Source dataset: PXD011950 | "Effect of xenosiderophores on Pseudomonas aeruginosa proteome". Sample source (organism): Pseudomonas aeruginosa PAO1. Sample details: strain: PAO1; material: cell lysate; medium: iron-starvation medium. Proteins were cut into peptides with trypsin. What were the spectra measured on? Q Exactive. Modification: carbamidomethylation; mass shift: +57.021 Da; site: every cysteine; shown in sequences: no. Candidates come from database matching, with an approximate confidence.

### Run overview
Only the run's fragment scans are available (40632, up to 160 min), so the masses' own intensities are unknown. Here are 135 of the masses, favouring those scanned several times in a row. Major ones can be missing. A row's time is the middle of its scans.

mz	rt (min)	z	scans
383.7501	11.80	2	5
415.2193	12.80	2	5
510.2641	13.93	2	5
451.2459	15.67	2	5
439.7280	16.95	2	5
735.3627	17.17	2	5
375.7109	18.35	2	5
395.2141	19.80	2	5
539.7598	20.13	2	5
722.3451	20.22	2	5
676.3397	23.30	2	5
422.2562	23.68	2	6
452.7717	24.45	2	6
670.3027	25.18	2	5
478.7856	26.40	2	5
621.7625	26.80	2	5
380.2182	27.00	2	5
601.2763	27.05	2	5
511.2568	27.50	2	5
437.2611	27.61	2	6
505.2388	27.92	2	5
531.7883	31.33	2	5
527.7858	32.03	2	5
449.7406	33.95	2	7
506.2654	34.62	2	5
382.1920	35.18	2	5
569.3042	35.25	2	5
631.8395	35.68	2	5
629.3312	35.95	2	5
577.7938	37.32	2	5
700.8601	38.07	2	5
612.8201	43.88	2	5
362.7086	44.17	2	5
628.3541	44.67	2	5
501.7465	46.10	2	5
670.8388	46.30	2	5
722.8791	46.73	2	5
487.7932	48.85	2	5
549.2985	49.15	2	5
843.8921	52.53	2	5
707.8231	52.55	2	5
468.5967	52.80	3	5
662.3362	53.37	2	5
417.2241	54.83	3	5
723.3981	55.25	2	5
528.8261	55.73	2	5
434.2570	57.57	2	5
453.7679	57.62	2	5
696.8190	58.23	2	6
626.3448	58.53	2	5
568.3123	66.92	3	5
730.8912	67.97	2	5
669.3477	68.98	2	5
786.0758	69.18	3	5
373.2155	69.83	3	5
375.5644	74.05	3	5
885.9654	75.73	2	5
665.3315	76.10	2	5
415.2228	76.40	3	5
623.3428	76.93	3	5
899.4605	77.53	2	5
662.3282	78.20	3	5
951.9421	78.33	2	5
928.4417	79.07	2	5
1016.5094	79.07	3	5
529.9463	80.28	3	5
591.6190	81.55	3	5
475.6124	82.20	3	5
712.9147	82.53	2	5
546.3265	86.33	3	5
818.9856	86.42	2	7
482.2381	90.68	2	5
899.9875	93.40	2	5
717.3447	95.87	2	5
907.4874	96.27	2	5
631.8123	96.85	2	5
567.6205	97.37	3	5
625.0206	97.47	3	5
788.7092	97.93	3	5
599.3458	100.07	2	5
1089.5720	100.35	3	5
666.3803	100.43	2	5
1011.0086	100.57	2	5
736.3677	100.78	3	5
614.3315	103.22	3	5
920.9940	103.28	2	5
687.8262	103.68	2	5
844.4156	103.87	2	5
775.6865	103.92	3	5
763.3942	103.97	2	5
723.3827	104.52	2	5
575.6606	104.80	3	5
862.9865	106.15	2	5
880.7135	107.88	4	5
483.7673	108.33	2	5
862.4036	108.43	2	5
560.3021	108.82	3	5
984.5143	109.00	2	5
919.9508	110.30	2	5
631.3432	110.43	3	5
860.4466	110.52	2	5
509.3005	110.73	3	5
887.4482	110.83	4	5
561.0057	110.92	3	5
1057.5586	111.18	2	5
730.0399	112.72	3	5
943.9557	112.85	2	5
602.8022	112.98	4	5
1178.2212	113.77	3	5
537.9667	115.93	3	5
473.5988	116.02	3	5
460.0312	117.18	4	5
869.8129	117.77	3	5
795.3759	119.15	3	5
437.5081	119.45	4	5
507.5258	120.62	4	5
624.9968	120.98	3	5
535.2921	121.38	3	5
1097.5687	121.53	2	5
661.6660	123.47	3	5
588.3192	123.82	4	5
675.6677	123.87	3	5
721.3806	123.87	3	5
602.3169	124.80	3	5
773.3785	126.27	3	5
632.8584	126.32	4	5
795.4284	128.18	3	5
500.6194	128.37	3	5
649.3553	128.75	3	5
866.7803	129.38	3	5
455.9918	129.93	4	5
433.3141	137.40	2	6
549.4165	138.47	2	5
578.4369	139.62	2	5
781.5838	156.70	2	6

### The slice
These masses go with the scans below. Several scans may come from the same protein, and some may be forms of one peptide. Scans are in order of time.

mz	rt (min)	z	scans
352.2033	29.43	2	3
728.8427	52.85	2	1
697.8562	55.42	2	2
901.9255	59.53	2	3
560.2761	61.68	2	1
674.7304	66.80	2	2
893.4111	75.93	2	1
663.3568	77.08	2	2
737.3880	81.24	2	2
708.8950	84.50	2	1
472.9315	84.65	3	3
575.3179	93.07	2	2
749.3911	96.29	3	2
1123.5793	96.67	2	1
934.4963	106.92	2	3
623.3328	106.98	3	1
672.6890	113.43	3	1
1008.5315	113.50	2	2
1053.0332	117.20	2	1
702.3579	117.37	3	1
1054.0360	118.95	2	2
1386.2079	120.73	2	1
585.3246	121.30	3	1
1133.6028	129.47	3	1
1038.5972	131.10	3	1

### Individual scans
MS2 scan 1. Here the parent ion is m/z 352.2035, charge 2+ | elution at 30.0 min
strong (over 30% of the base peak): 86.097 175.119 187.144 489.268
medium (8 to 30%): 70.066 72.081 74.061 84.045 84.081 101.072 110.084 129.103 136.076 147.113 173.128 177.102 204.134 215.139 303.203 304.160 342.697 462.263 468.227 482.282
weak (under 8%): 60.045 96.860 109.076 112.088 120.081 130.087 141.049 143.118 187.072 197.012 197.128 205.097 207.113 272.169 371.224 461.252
Interpreted peaks: {"a2": 187.144, "Imm-L/I": 86.097, "y5": 489.268, "y2": 204.134, "a1": 74.061, "Imm-V": 72.081, "y1-18": 129.103, "y3": 303.203, "y1": 147.113, "b2": 215.139, "Imm-K-17": 84.081, "Imm-E-18": 84.045, "b2-18": 197.128, "int GE": 187.072, "y1-17": 130.087}
Peptide call: TLGEVGK [65%]
Source protein: Glutamate-1-semialdehyde 2,1-aminomutase (hemL, P48247), if the peptide is right

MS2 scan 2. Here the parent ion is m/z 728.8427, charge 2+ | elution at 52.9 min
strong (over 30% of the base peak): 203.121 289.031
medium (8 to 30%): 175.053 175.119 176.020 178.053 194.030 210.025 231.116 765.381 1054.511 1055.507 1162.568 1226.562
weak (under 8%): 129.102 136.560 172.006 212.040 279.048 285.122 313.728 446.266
Interpreted peaks: {"a2": 203.121, "b2": 231.116, "y12": 1226.562, "y12-64": 1162.568, "y7": 765.381, "y1": 175.119, "y4": 446.266}
Peptide call: MVSSGTEATM[Oxidation]SAIR [90%]
Source protein: Glutamate-1-semialdehyde 2,1-aminomutase (hemL, P48247)

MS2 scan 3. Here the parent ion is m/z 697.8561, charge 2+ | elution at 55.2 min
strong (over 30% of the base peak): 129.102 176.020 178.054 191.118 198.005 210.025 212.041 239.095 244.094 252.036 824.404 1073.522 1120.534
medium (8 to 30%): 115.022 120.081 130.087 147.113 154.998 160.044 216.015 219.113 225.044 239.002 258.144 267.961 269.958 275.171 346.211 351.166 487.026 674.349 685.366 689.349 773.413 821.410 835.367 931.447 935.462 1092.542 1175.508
Interpreted peaks: {"y1-18": 129.102, "b10": 1120.534, "b6": 674.349, "b8": 935.462, "Imm-F": 120.081, "b7": 821.410, "y1": 147.113, "precursor-17^2": 689.349, "y2-17": 258.144, "a10": 1092.542, "y2": 275.171, "y1-17": 130.087, "y3": 346.211}
Peptide call: SRSETLFNNAQK [99%]
Source protein: Glutamate-1-semialdehyde 2,1-aminomutase (hemL, P48247)

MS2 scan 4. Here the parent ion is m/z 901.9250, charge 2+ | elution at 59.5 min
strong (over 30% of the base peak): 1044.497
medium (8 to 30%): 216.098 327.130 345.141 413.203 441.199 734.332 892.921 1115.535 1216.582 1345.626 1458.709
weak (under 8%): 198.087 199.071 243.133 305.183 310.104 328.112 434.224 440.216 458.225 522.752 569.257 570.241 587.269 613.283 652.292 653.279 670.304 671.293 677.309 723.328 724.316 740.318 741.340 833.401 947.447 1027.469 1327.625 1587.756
Interpreted peaks: {"y10": 1044.497, "y12": 1216.582, "y11": 1115.535, "y13": 1345.626, "b3": 345.141, "y7": 734.332, "precursor-18^2": 892.921, "b2": 216.098, "b4-17": 441.199, "b3-18": 327.130, "y14": 1458.709, "b7-18": 741.340, "b4": 458.225, "y8": 833.401, "int EI": 243.133, "b4-18": 440.216, "y10-17": 1027.469, "b5-18": 569.257, "y13-18": 1327.625, "b2-18": 198.087, "b3-17": 328.112, "b6-18": 670.304, "y10^2": 522.752, "b5-17": 570.241, "y9": 947.447, "b2-17": 199.071, "y3": 305.183, "y4": 434.224, "y6": 677.309, "y15": 1587.756, "b6-17": 671.293, "b5": 587.269}
Peptide call: QSEIETAPNVGNEESAK [99%]
Source protein: Probable purine-binding chemotaxis protein (PA1464, G3XD72)

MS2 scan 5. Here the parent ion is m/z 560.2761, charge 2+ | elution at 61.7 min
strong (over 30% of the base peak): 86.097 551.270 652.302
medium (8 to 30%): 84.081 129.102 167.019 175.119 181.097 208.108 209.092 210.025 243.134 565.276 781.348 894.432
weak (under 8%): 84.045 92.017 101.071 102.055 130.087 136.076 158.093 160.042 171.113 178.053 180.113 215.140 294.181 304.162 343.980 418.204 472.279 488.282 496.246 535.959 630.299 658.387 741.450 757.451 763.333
Interpreted peaks: {"precursor-18^2": 551.270, "Imm-L/I": 86.097, "y5": 652.302, "y7": 894.432, "y6": 781.348, "y1": 175.119, "b2-18": 208.108, "b2-17": 209.092, "y4": 565.276, "int LE": 243.134, "y3": 418.204, "y6-18": 763.333, "Imm-E": 102.055, "y8^2": 496.246, "y2": 304.162, "int LE-28": 215.140, "y1-17": 158.093, "a1": 101.071, "Imm-E-18": 84.045}
Peptide call: QPLESFNER [99%]
Source protein: Glycine--tRNA ligase beta subunit (glyS, Q9I7B8)

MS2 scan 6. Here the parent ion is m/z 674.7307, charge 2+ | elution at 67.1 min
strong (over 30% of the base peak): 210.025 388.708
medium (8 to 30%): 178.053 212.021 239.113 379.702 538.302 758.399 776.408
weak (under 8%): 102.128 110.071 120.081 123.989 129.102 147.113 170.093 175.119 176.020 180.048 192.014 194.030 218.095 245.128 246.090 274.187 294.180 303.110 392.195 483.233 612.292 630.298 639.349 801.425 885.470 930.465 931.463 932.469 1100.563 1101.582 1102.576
Interpreted peaks: none
Peptide call: no reliable match

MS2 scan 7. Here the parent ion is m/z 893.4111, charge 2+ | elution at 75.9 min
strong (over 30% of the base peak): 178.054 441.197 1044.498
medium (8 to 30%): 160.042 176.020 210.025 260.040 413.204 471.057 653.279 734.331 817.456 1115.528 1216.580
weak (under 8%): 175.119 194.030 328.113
Relative to scan 4, the neutral mass is about 17.03 Da lighter. Recurring here: scan 4's y7, y10, y11 and y12. Moved by the same mass: that scan's b3 to 328.113, b4 to 441.197.
Interpreted peaks: {"y10": 1044.498, "b4": 441.197, "b6-18": 653.279, "a4": 413.204, "y12": 1216.580, "y11": 1115.528, "y7": 734.331, "b3": 328.113}
Peptide call: [Gln->pyro-Glu]-QSEIETAPNVGNEESAK [90%]
Source protein: Probable purine-binding chemotaxis protein (PA1464, G3XD72)

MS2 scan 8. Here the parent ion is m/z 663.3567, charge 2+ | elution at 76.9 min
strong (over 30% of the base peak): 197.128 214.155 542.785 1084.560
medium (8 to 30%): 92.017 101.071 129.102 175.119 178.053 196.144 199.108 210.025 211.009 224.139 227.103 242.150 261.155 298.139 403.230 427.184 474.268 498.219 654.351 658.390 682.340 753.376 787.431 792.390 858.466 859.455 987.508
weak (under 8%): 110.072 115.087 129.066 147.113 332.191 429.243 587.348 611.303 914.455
Interpreted peaks: {"y11": 1084.560, "a2": 214.155, "y11^2": 542.785, "int PE": 227.103, "y9": 858.466, "b2-18": 224.139, "b2": 242.150, "y1-18": 129.102, "precursor-18^2": 654.351, "y7": 658.390, "a1": 101.071, "int PE-28": 199.108, "y8": 787.431, "y10": 987.508, "y5": 474.268, "int PEAE": 427.184, "int PEA": 298.139, "y4": 403.230, "y2": 261.155, "int PEAEA": 498.219, "y3": 332.191, "y6": 587.348, "y1": 147.113, "int PEAEAL": 611.303}
Peptide call: QLPEAEALAAANK [99%]
Source protein: Glycine--tRNA ligase beta subunit (glyS, Q9I7B8)

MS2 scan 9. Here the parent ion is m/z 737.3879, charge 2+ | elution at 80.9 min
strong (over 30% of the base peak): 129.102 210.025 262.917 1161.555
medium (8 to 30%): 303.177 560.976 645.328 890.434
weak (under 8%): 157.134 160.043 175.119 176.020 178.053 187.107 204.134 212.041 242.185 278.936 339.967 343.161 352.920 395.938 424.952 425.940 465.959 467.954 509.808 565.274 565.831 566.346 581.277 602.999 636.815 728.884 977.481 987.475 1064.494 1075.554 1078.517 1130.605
Interpreted peaks: {"y10": 1161.555, "y2": 303.177, "y7": 890.434, "y11^2": 645.328, "y4": 565.274, "y9": 1064.494, "y1": 175.119, "a2": 157.134, "y8": 977.481, "y10^2": 581.277, "y11-17^2": 636.815, "precursor-17^2": 728.884}
Peptide call: ALKPSSPLDFDQR [99%]
Source protein: Glycine--tRNA ligase beta subunit (glyS, Q9I7B8)

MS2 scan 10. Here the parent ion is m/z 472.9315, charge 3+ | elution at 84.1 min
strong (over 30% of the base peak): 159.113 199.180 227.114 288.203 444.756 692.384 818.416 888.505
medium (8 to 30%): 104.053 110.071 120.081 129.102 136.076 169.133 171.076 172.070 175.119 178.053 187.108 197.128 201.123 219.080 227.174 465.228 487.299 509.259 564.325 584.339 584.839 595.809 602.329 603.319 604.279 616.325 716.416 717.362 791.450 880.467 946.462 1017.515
Interpreted peaks: {"y9": 888.505, "a2": 199.180, "y7": 692.384, "y9^2": 444.756, "y1": 175.119, "Imm-F": 120.081, "y13^2": 595.809, "y8": 791.450, "int PV-28": 169.133, "Imm-M": 104.053, "int PV": 197.128, "int GGG": 172.070, "b2": 227.174, "y5": 564.325}
Peptide call: IIGGGMPVGAFGGKR [90%]
Source protein: Glutamate-1-semialdehyde 2,1-aminomutase (hemL, P48247)

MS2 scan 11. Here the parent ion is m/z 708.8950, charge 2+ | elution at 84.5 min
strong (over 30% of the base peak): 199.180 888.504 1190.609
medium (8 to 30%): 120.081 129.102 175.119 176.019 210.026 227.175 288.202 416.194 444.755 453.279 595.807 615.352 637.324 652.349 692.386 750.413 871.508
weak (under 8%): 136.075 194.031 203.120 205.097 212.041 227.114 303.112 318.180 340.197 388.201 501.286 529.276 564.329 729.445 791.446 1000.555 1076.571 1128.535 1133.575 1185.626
Same neutral mass as scan 10, at another charge and at about the same time. The peaks in common include that scan's b2, y1, y5, y7, y8, y9, y9^2 and y13^2.
Interpreted peaks: {"y9": 888.504, "y13": 1190.609, "a2": 199.180, "y7": 692.386, "y9^2": 444.755, "Imm-F": 120.081, "y13^2": 595.807, "b2": 227.175, "y1": 175.119, "y14^2": 652.349, "a6": 501.286, "y8": 791.446, "int GGGM": 303.112, "y11": 1076.571, "y5": 564.329, "int FG": 205.097, "b6": 529.276}
Peptide call: IIGGGMPVGAFGGKR [99%]
Source protein: Glutamate-1-semialdehyde 2,1-aminomutase (hemL, P48247)

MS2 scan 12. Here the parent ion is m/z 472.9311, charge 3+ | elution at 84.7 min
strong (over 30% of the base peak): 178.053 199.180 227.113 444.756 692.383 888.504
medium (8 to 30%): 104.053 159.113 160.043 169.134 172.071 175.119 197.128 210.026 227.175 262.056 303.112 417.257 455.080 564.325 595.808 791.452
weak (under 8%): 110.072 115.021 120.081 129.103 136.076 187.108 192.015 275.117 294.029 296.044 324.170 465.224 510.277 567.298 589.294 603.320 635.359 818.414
Same precursor as scan 10. Shared peaks include that scan's b2, y1, y5, y7, y8, y9, y9^2 and y13^2.
Interpreted peaks: {"y9": 888.504, "a2": 199.180, "y9^2": 444.756, "y7": 692.383, "int PV-28": 169.134, "y13^2": 595.808, "y8": 791.452, "int GGG": 172.071, "y1": 175.119, "Imm-M": 104.053, "y5": 564.325, "int PV": 197.128, "y4": 417.257, "b2": 227.175, "int GGGM": 303.112, "Imm-F": 120.081, "y6": 635.359, "y10^2": 510.277, "y12^2": 567.298}
Peptide call: IIGGGMPVGAFGGKR [99%]
Source protein: Glutamate-1-semialdehyde 2,1-aminomutase (hemL, P48247)

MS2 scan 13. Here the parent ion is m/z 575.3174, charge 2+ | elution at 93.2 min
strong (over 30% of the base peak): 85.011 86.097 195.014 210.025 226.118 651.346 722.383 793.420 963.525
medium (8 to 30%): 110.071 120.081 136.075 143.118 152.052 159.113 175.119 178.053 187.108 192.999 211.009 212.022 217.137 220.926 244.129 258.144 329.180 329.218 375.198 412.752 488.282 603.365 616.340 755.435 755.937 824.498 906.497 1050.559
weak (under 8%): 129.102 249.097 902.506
Interpreted peaks: {"y7": 793.420, "y6": 722.383, "Imm-L/I": 86.097, "y5": 651.346, "b3-18": 226.118, "y9": 963.525, "y10": 1050.559, "y1": 175.119, "b3": 244.129, "a2": 159.113, "b2": 187.108, "y4": 488.282, "Imm-Y": 136.075, "int SGL": 258.144, "int SGLA": 329.180, "y3": 375.198, "y8": 906.497}
Peptide call: VSGLAAYIAER [99%]
Source protein: Glycine--tRNA ligase beta subunit (glyS, Q9I7B8)

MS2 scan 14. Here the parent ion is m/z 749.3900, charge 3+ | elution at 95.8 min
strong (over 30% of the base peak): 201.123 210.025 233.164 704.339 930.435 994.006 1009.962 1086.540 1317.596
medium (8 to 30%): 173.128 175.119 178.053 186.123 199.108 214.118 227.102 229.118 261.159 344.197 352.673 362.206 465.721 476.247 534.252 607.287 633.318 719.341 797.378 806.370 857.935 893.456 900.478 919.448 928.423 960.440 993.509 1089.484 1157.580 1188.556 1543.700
Interpreted peaks: {"a2": 233.164, "y10": 1086.540, "y19^2 iso1": 994.006, "b2": 261.159, "y5": 534.252, "y19^2": 993.509, "y6": 633.318, "y11": 1157.580, "y17^2": 893.456, "b3-18": 344.197, "b17^2": 900.478, "y16^2": 857.935, "b3": 362.206}
Peptide call: FITVANVESKAPENIVSGNEK [90%]
Source protein: Glycine--tRNA ligase beta subunit (glyS, Q9I7B8)
Probably co-isolated: DLYEERLPGDEPEPMSVDR, charge 3, m/z 749.68; its peaks: y1 175.119, b2 229.118, y4 476.247, y5 607.287, y6 704.339, b6 806.370, b7 919.448, y8 930.435, b10 1188.556, b11 1317.596

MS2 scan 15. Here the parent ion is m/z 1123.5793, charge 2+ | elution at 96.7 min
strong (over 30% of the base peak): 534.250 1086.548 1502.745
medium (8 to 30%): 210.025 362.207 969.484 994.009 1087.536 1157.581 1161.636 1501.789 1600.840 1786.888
Same neutral mass as scan 14, at another charge. Shared peaks include scan 14's b3, y5, y10 and y11.
Interpreted peaks: {"y10": 1086.548, "y5": 534.250, "y15": 1600.840, "y11": 1157.581, "b3": 362.207}
Peptide call: FITVANVESKAPENIVSGNEK [90%]
Source protein: Glycine--tRNA ligase beta subunit (glyS, Q9I7B8)

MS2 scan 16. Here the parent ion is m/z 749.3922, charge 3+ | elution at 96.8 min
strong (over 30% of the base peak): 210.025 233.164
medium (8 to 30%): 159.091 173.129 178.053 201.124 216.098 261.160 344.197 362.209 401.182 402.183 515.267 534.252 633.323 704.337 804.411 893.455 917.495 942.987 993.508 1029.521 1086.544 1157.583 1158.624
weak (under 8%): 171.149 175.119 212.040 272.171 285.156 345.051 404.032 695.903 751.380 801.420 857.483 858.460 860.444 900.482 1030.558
Same precursor as scan 14. Shared peaks include that scan's b3, b17^2, y5, y6, y10, y11, y17^2 and y19^2.
Interpreted peaks: {"a2": 233.164, "y10": 1086.544, "y19^2": 993.508, "b2": 261.160, "y5": 534.252, "y11": 1157.583, "y17^2": 893.455, "y6": 633.323, "b3": 362.209, "b3-18": 344.197, "y18^2": 942.987, "y8": 860.444, "b17^2": 900.482, "int VAN": 285.156, "y14^2": 751.380}
Peptide call: FITVANVESKAPENIVSGNEK [99%]
Source protein: Glycine--tRNA ligase beta subunit (glyS, Q9I7B8)

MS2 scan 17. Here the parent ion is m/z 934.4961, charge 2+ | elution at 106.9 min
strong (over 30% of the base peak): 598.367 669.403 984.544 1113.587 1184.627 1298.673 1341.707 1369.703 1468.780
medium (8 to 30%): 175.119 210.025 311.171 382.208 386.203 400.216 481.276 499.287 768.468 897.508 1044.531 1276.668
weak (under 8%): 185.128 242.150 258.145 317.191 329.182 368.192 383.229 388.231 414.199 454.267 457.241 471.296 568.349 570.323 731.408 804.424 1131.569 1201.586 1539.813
Interpreted peaks: {"y14": 1369.703, "y13": 1298.673, "y10": 984.544, "y12": 1184.627, "y6": 598.367, "y11": 1113.587, "y7": 669.403, "y15": 1468.780, "y8": 768.468, "b5": 400.216, "y9": 897.508, "b4-18": 311.171, "b6": 499.287, "b5-18": 382.208, "b6-18": 481.276, "y1": 175.119, "y3": 317.191, "b7": 570.323, "int LGS": 258.145, "y16": 1539.813, "b4": 329.182, "b3": 242.150, "b2": 185.128, "y4": 388.231}
Peptide call: ALGSAVANAESEVAPLAAAR [99%]
Source protein: Glycine--tRNA ligase beta subunit (glyS, Q9I7B8)

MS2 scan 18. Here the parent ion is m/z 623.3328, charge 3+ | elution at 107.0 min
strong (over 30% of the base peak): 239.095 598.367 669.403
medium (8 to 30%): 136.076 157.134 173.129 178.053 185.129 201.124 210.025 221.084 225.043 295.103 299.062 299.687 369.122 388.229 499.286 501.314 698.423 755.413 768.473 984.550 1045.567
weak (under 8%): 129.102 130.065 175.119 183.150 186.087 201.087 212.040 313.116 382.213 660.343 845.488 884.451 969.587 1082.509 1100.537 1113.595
The same neutral mass as scan 17, in a different charge state and at about the same time. Recurring here: scan 17's b6, y1, y4, y6, y7, y8, y10 and y11.
Interpreted peaks: {"y6": 598.367, "y7": 669.403, "y6^2": 299.687, "y4": 388.229, "y8": 768.473, "a2": 157.134, "y5": 501.314, "y10": 984.550, "b2": 185.129, "b9": 755.413, "b6": 499.286, "y1": 175.119, "int AE": 201.087, "int AN": 186.087, "b12-18": 1082.509, "b12": 1100.537, "b5-18": 382.213, "y11": 1113.595, "b10": 884.451}
Peptide call: ALGSAVANAESEVAPLAAAR [99%]
Source protein: Glycine--tRNA ligase beta subunit (glyS, Q9I7B8)

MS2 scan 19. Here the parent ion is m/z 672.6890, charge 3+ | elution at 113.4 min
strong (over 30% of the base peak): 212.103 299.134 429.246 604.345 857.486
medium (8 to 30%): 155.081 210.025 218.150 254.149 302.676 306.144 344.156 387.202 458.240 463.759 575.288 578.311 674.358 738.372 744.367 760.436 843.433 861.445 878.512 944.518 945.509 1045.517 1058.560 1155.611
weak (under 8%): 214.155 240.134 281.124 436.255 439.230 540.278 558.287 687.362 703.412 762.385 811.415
Interpreted peaks: {"y6": 604.345, "y9": 857.486, "int PNS": 299.134, "y9^2": 429.246, "int PN": 212.103, "y8": 760.436, "y10": 944.518, "b10": 861.445, "int PG": 155.081, "y12": 1155.611, "b10-18": 843.433, "y12^2": 578.311, "y10-18^2": 463.759, "int PAAF": 387.202, "int TFG": 306.144, "b9-18": 744.367, "y6^2": 302.676, "y11": 1058.560, "y5^2": 254.149, "b5": 344.156, "int PAAFA": 458.240, "y2": 218.150, "int PAA": 240.134, "b7": 558.287, "int PNS-18": 281.124, "y7": 703.412, "b7-18": 540.278, "b6-18": 439.230, "y4": 436.255}
Peptide call: AGSGALTFGVPNSPGVPAAFAK [99%]
Source protein: Glutamate-1-semialdehyde 2,1-aminomutase (hemL, P48247)

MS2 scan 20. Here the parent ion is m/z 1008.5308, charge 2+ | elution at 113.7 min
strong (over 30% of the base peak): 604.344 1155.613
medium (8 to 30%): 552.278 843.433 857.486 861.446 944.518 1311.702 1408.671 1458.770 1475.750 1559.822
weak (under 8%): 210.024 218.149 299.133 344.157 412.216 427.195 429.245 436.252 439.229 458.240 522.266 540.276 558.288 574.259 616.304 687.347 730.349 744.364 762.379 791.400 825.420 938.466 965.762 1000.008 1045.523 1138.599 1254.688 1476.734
Same neutral mass as scan 19, at another charge and at about the same time. The peaks in common include scan 19's b7, b10, y2, y4, y6, y9, y10 and y12.
Interpreted peaks: {"y12": 1155.613, "y6": 604.344, "y9": 857.486, "y14": 1311.702, "b10-18": 843.433, "y15": 1458.770, "y16": 1559.822, "b10": 861.446, "y10": 944.518, "int PNSPGV": 552.278, "int PNS": 299.133, "b9-18": 744.364, "b7-18": 540.276, "b6-18": 439.229, "int PAAFA": 458.240, "b5": 344.157, "b9": 762.379, "precursor-17^2": 1000.008, "y4": 436.252, "y13": 1254.688, "b7": 558.288, "b8-18": 687.347, "y2": 218.149}
Peptide call: AGSGALTFGVPNSPGVPAAFAK [99%]
Source protein: Glutamate-1-semialdehyde 2,1-aminomutase (hemL, P48247)

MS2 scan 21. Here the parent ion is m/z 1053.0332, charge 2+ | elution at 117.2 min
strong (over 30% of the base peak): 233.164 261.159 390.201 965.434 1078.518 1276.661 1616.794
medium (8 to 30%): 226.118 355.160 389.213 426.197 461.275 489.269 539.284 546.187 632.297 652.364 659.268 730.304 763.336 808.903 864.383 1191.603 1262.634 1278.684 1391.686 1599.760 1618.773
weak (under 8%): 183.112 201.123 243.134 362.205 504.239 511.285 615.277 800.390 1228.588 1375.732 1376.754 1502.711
Interpreted peaks: {"b3": 390.201, "y14": 1616.794, "b2": 261.159, "a2": 233.164, "y8": 965.434, "y9": 1078.518, "int PQE": 355.160, "int PQEA": 426.197, "y10": 1191.603, "int PQEAL": 539.284, "int PQ": 226.118, "y7": 864.383, "y14^2": 808.903, "y11": 1262.634, "y12": 1391.686, "int PQEALI": 652.364, "y14-17": 1599.760, "y6": 763.336, "b4": 489.269, "a4": 461.275, "y5": 632.297, "y3": 389.213, "y14-17^2": 800.390, "y4": 504.239, "y13-17": 1502.711, "y5-17": 615.277, "int LE": 243.134, "a3": 362.205}
Peptide call: FLEVPQEALITTMQDNQK [99%]
Source protein: Glycine--tRNA ligase beta subunit (glyS, Q9I7B8)

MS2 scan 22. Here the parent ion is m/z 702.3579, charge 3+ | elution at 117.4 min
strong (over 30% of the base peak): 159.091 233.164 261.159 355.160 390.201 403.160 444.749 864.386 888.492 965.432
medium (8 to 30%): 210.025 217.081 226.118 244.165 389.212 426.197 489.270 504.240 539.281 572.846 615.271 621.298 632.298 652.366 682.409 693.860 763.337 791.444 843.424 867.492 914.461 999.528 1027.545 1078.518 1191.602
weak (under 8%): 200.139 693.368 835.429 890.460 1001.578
The same neutral mass as scan 21, at another charge and at about the same time. The peaks in common include that scan's y3, y4, y5, y6, y7, y8, y9 and y10.
Interpreted peaks: {"y8": 965.432, "a2": 233.164, "y7": 864.386, "b3": 390.201, "int PQE": 355.160, "b2": 261.159, "y6": 763.337, "int PQEA": 426.197, "b8": 914.461, "y9": 1078.518, "int PQEAL": 539.281, "y5": 632.298, "int PQ": 226.118, "y4": 504.240, "b4": 489.270, "b9": 1027.545, "y3": 389.212, "y5-17": 615.271, "b7": 843.424, "int PQEALI": 652.366, "y10": 1191.602}
Peptide call: FLEVPQEALITTMQDNQK [99%]
Source protein: Glycine--tRNA ligase beta subunit (glyS, Q9I7B8)

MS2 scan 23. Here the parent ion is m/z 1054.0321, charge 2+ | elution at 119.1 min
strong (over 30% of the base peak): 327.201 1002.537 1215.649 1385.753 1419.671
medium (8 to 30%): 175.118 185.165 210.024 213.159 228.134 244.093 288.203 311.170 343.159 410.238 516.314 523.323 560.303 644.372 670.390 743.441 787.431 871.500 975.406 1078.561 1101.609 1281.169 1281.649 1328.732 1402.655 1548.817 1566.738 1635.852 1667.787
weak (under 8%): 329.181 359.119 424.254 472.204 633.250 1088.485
Interpreted peaks: {"y10": 1215.649, "y12": 1385.753, "y8": 1002.537, "y13": 1548.817, "y5": 644.372, "y9": 1101.609, "y7": 871.500, "y14": 1635.852, "int IN": 228.134, "y6": 743.441, "y11": 1328.732, "y1": 175.118, "int NE": 244.093, "y4": 516.314, "b3": 343.159, "y2": 288.203, "b4": 472.204, "int DNE": 359.119, "b10-17": 1088.485}
Peptide call: LDNESYGINVMQVQEVLR [99%]
Source protein: Probable purine-binding chemotaxis protein (PA1464, G3XD72)
Probably co-isolated: VLNLTFPEDYQNLDLANK, charge 2, m/z 1054.04; its peaks: b2 213.159, b3 327.201, y5 560.303, y7 787.431, y12 1419.671, y13 1566.738, y14 1667.787

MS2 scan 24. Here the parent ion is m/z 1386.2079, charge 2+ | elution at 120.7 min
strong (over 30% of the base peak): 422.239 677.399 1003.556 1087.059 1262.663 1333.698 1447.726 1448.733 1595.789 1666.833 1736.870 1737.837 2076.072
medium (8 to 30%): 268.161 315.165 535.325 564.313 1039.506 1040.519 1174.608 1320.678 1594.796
Interpreted peaks: {"y10": 1003.556, "y4": 422.239, "y15 iso1": 1448.733, "y15": 1447.726, "y18": 1736.870, "y7": 677.399, "y12": 1174.608, "y5": 535.325, "y16": 1594.796, "b3": 315.165}
Peptide call: TVNLDGPPLQAAFDASGNPTQAALGFAK [90%]
Source protein: Glycine--tRNA ligase beta subunit (glyS, Q9I7B8)

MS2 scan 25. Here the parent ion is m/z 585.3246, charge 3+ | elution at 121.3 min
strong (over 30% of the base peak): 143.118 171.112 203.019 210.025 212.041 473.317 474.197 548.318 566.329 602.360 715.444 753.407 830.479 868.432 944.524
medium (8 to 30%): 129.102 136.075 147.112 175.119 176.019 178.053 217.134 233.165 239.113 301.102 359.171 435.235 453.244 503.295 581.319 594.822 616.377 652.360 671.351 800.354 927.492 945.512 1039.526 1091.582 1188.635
Interpreted peaks: {"b5": 566.329, "y5": 602.360, "b5-18": 548.318, "y6": 715.444, "y4": 473.317, "int PFND": 474.197, "y8": 944.524, "y7": 830.479, "b2": 239.113, "b4": 453.244, "y1-18": 129.102, "b9": 1039.526, "b4-18": 435.235, "y10": 1188.635, "y10^2": 594.822, "y9": 1091.582, "int PFN": 359.171, "y1": 147.112, "y8-17": 927.492}
Peptide call: HTLTLPFNDIEAVRK [99%]
Source protein: Glutamate-1-semialdehyde 2,1-aminomutase (hemL, P48247)
Probably co-isolated: AVVCNIGHFDNEIDTAFMRK, charge 4, m/z 585.03; its peaks: b2 171.112, y4 581.319, y5 652.360, y6 753.407, y7 868.432

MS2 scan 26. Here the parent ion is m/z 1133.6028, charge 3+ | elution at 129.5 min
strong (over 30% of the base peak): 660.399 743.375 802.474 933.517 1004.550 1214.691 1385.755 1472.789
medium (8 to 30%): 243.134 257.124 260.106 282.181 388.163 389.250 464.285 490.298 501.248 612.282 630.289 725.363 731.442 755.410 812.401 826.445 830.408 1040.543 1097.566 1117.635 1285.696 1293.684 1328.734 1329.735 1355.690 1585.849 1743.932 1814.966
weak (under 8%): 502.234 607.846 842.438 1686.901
Interpreted peaks: {"y12": 1214.691, "y15": 1472.789, "y14": 1385.755, "y9": 933.517, "y10": 1004.550, "y6": 660.399, "y8": 802.474, "b6": 743.375, "y7": 731.442, "y4": 490.298, "b5": 630.289, "y13 iso1": 1329.735, "b7": 830.408, "y13": 1328.734, "y18": 1743.932, "y19": 1814.966, "b10": 1097.566, "int MQQ": 388.163, "int MQ": 260.106, "int QQ": 257.124, "b5-18": 612.282, "b6-18": 725.363, "b7-18": 812.401, "b2": 243.134, "b9": 1040.543, "b12": 1293.684, "y11": 1117.635, "int PLA": 282.181, "y3": 389.250, "int IMQQ": 501.248, "int PLGPV": 464.285, "y12^2": 607.846, "b4": 502.234, "y17": 1686.901}
Peptide call: EIMQQISPLGPVYQAGTLSGNPLAMAAGLTTLR [99%]
Source protein: Glutamate-1-semialdehyde 2,1-aminomutase (hemL, P48247)

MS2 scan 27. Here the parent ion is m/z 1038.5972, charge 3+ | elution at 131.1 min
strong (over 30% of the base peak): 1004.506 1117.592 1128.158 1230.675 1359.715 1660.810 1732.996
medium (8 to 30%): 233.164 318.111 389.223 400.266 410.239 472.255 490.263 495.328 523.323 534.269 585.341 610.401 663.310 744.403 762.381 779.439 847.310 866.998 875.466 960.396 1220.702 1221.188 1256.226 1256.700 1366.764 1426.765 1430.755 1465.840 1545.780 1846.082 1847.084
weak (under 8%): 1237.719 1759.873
Interpreted peaks: {"y16": 1732.996, "y22^2": 1128.158, "b4-18": 472.255, "int PAAGLL": 523.323, "b4": 490.263, "int PAAGL": 410.239, "b5-18": 585.341, "y17 iso1": 1847.084, "y13": 1465.840, "y16^2": 866.998, "y5": 610.401, "b3": 389.223, "y3": 400.266, "y17": 1846.082, "y25^2": 1256.226, "a2": 233.164, "y12": 1366.764, "y24^2": 1220.702, "y11": 1237.719}
Peptide call: FIQTIAGQPAAGLLPGIVEASLNELPIPKR [90%]
Source protein: Glycine--tRNA ligase beta subunit (glyS, Q9I7B8)
Probably co-isolated: ADMVDDAELLELVEMEVR, charge 2, m/z 1039.00; its peaks: b3 318.111, y4 534.269, y5 663.310, y6 762.381, b8 847.310, y7 875.466, b9 960.396, y8 1004.506, y9 1117.592, y10 1230.675, y11 1359.715, y12 1430.755, y13 1545.780, y14 1660.810, y15 1759.873

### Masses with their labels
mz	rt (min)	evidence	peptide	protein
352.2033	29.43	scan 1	TLGEVGK (uncertain)	hemL, if the peptide is right
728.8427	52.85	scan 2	MVSSGTEATM[Oxidation]SAIR	hemL
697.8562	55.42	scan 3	SRSETLFNNAQK	hemL
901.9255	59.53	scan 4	QSEIETAPNVGNEESAK	Probable purine-binding chemotaxis protein (G3XD72)
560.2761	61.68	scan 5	QPLESFNER	glyS
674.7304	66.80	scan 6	unknown	-
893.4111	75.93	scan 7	[Gln->pyro-Glu]-QSEIETAPNVGNEESAK	Probable purine-binding chemotaxis protein (G3XD72)
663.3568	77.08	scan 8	QLPEAEALAAANK	glyS
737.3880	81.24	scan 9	ALKPSSPLDFDQR	glyS
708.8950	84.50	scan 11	IIGGGMPVGAFGGKR	hemL
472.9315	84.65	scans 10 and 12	IIGGGMPVGAFGGKR	hemL
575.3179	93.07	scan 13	VSGLAAYIAER	glyS
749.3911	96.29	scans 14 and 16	FITVANVESKAPENIVSGNEK	glyS
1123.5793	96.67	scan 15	FITVANVESKAPENIVSGNEK	glyS
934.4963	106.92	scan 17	ALGSAVANAESEVAPLAAAR	glyS
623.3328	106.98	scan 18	ALGSAVANAESEVAPLAAAR	glyS
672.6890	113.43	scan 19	AGSGALTFGVPNSPGVPAAFAK	hemL
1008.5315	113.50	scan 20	AGSGALTFGVPNSPGVPAAFAK	hemL
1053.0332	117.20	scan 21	FLEVPQEALITTMQDNQK	glyS
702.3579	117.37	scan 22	FLEVPQEALITTMQDNQK	glyS
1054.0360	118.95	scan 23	LDNESYGINVMQVQEVLR	Probable purine-binding chemotaxis protein (G3XD72)
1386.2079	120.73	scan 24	TVNLDGPPLQAAFDASGNPTQAALGFAK	glyS
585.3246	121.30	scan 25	HTLTLPFNDIEAVRK	hemL
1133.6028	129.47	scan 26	EIMQQISPLGPVYQAGTLSGNPLAMAAGLTTLR	hemL
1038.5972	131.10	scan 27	FIQTIAGQPAAGLLPGIVEASLNELPIPKR	glyS

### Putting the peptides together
- Scans 2, 3, 10, 11, 12, 19, 20, 25 and 26: 6 peptides of Glutamate-1-semialdehyde 2,1-aminomutase (hemL, P48247). These scans cover residues 2-13, 111-124, 153-189 and 266-313 of its 427 residues. Scan 1 may belong here too.
- Scans 4, 7 and 23: 2 peptides of Probable purine-binding chemotaxis protein (PA1464, G3XD72). These scans cover residues 21-38 and 110-126 of its 159 residues.
- Scans 5, 8, 9, 13, 14, 15, 16, 17, 18, 21, 22, 24 and 27: 9 peptides of Glycine--tRNA ligase beta subunit (glyS, Q9I7B8). These scans cover residues 69-96, 114-143, 264-281, 296-316, 335-343, 363-373, 546-558, 567-579 and 608-627 of its 684 residues.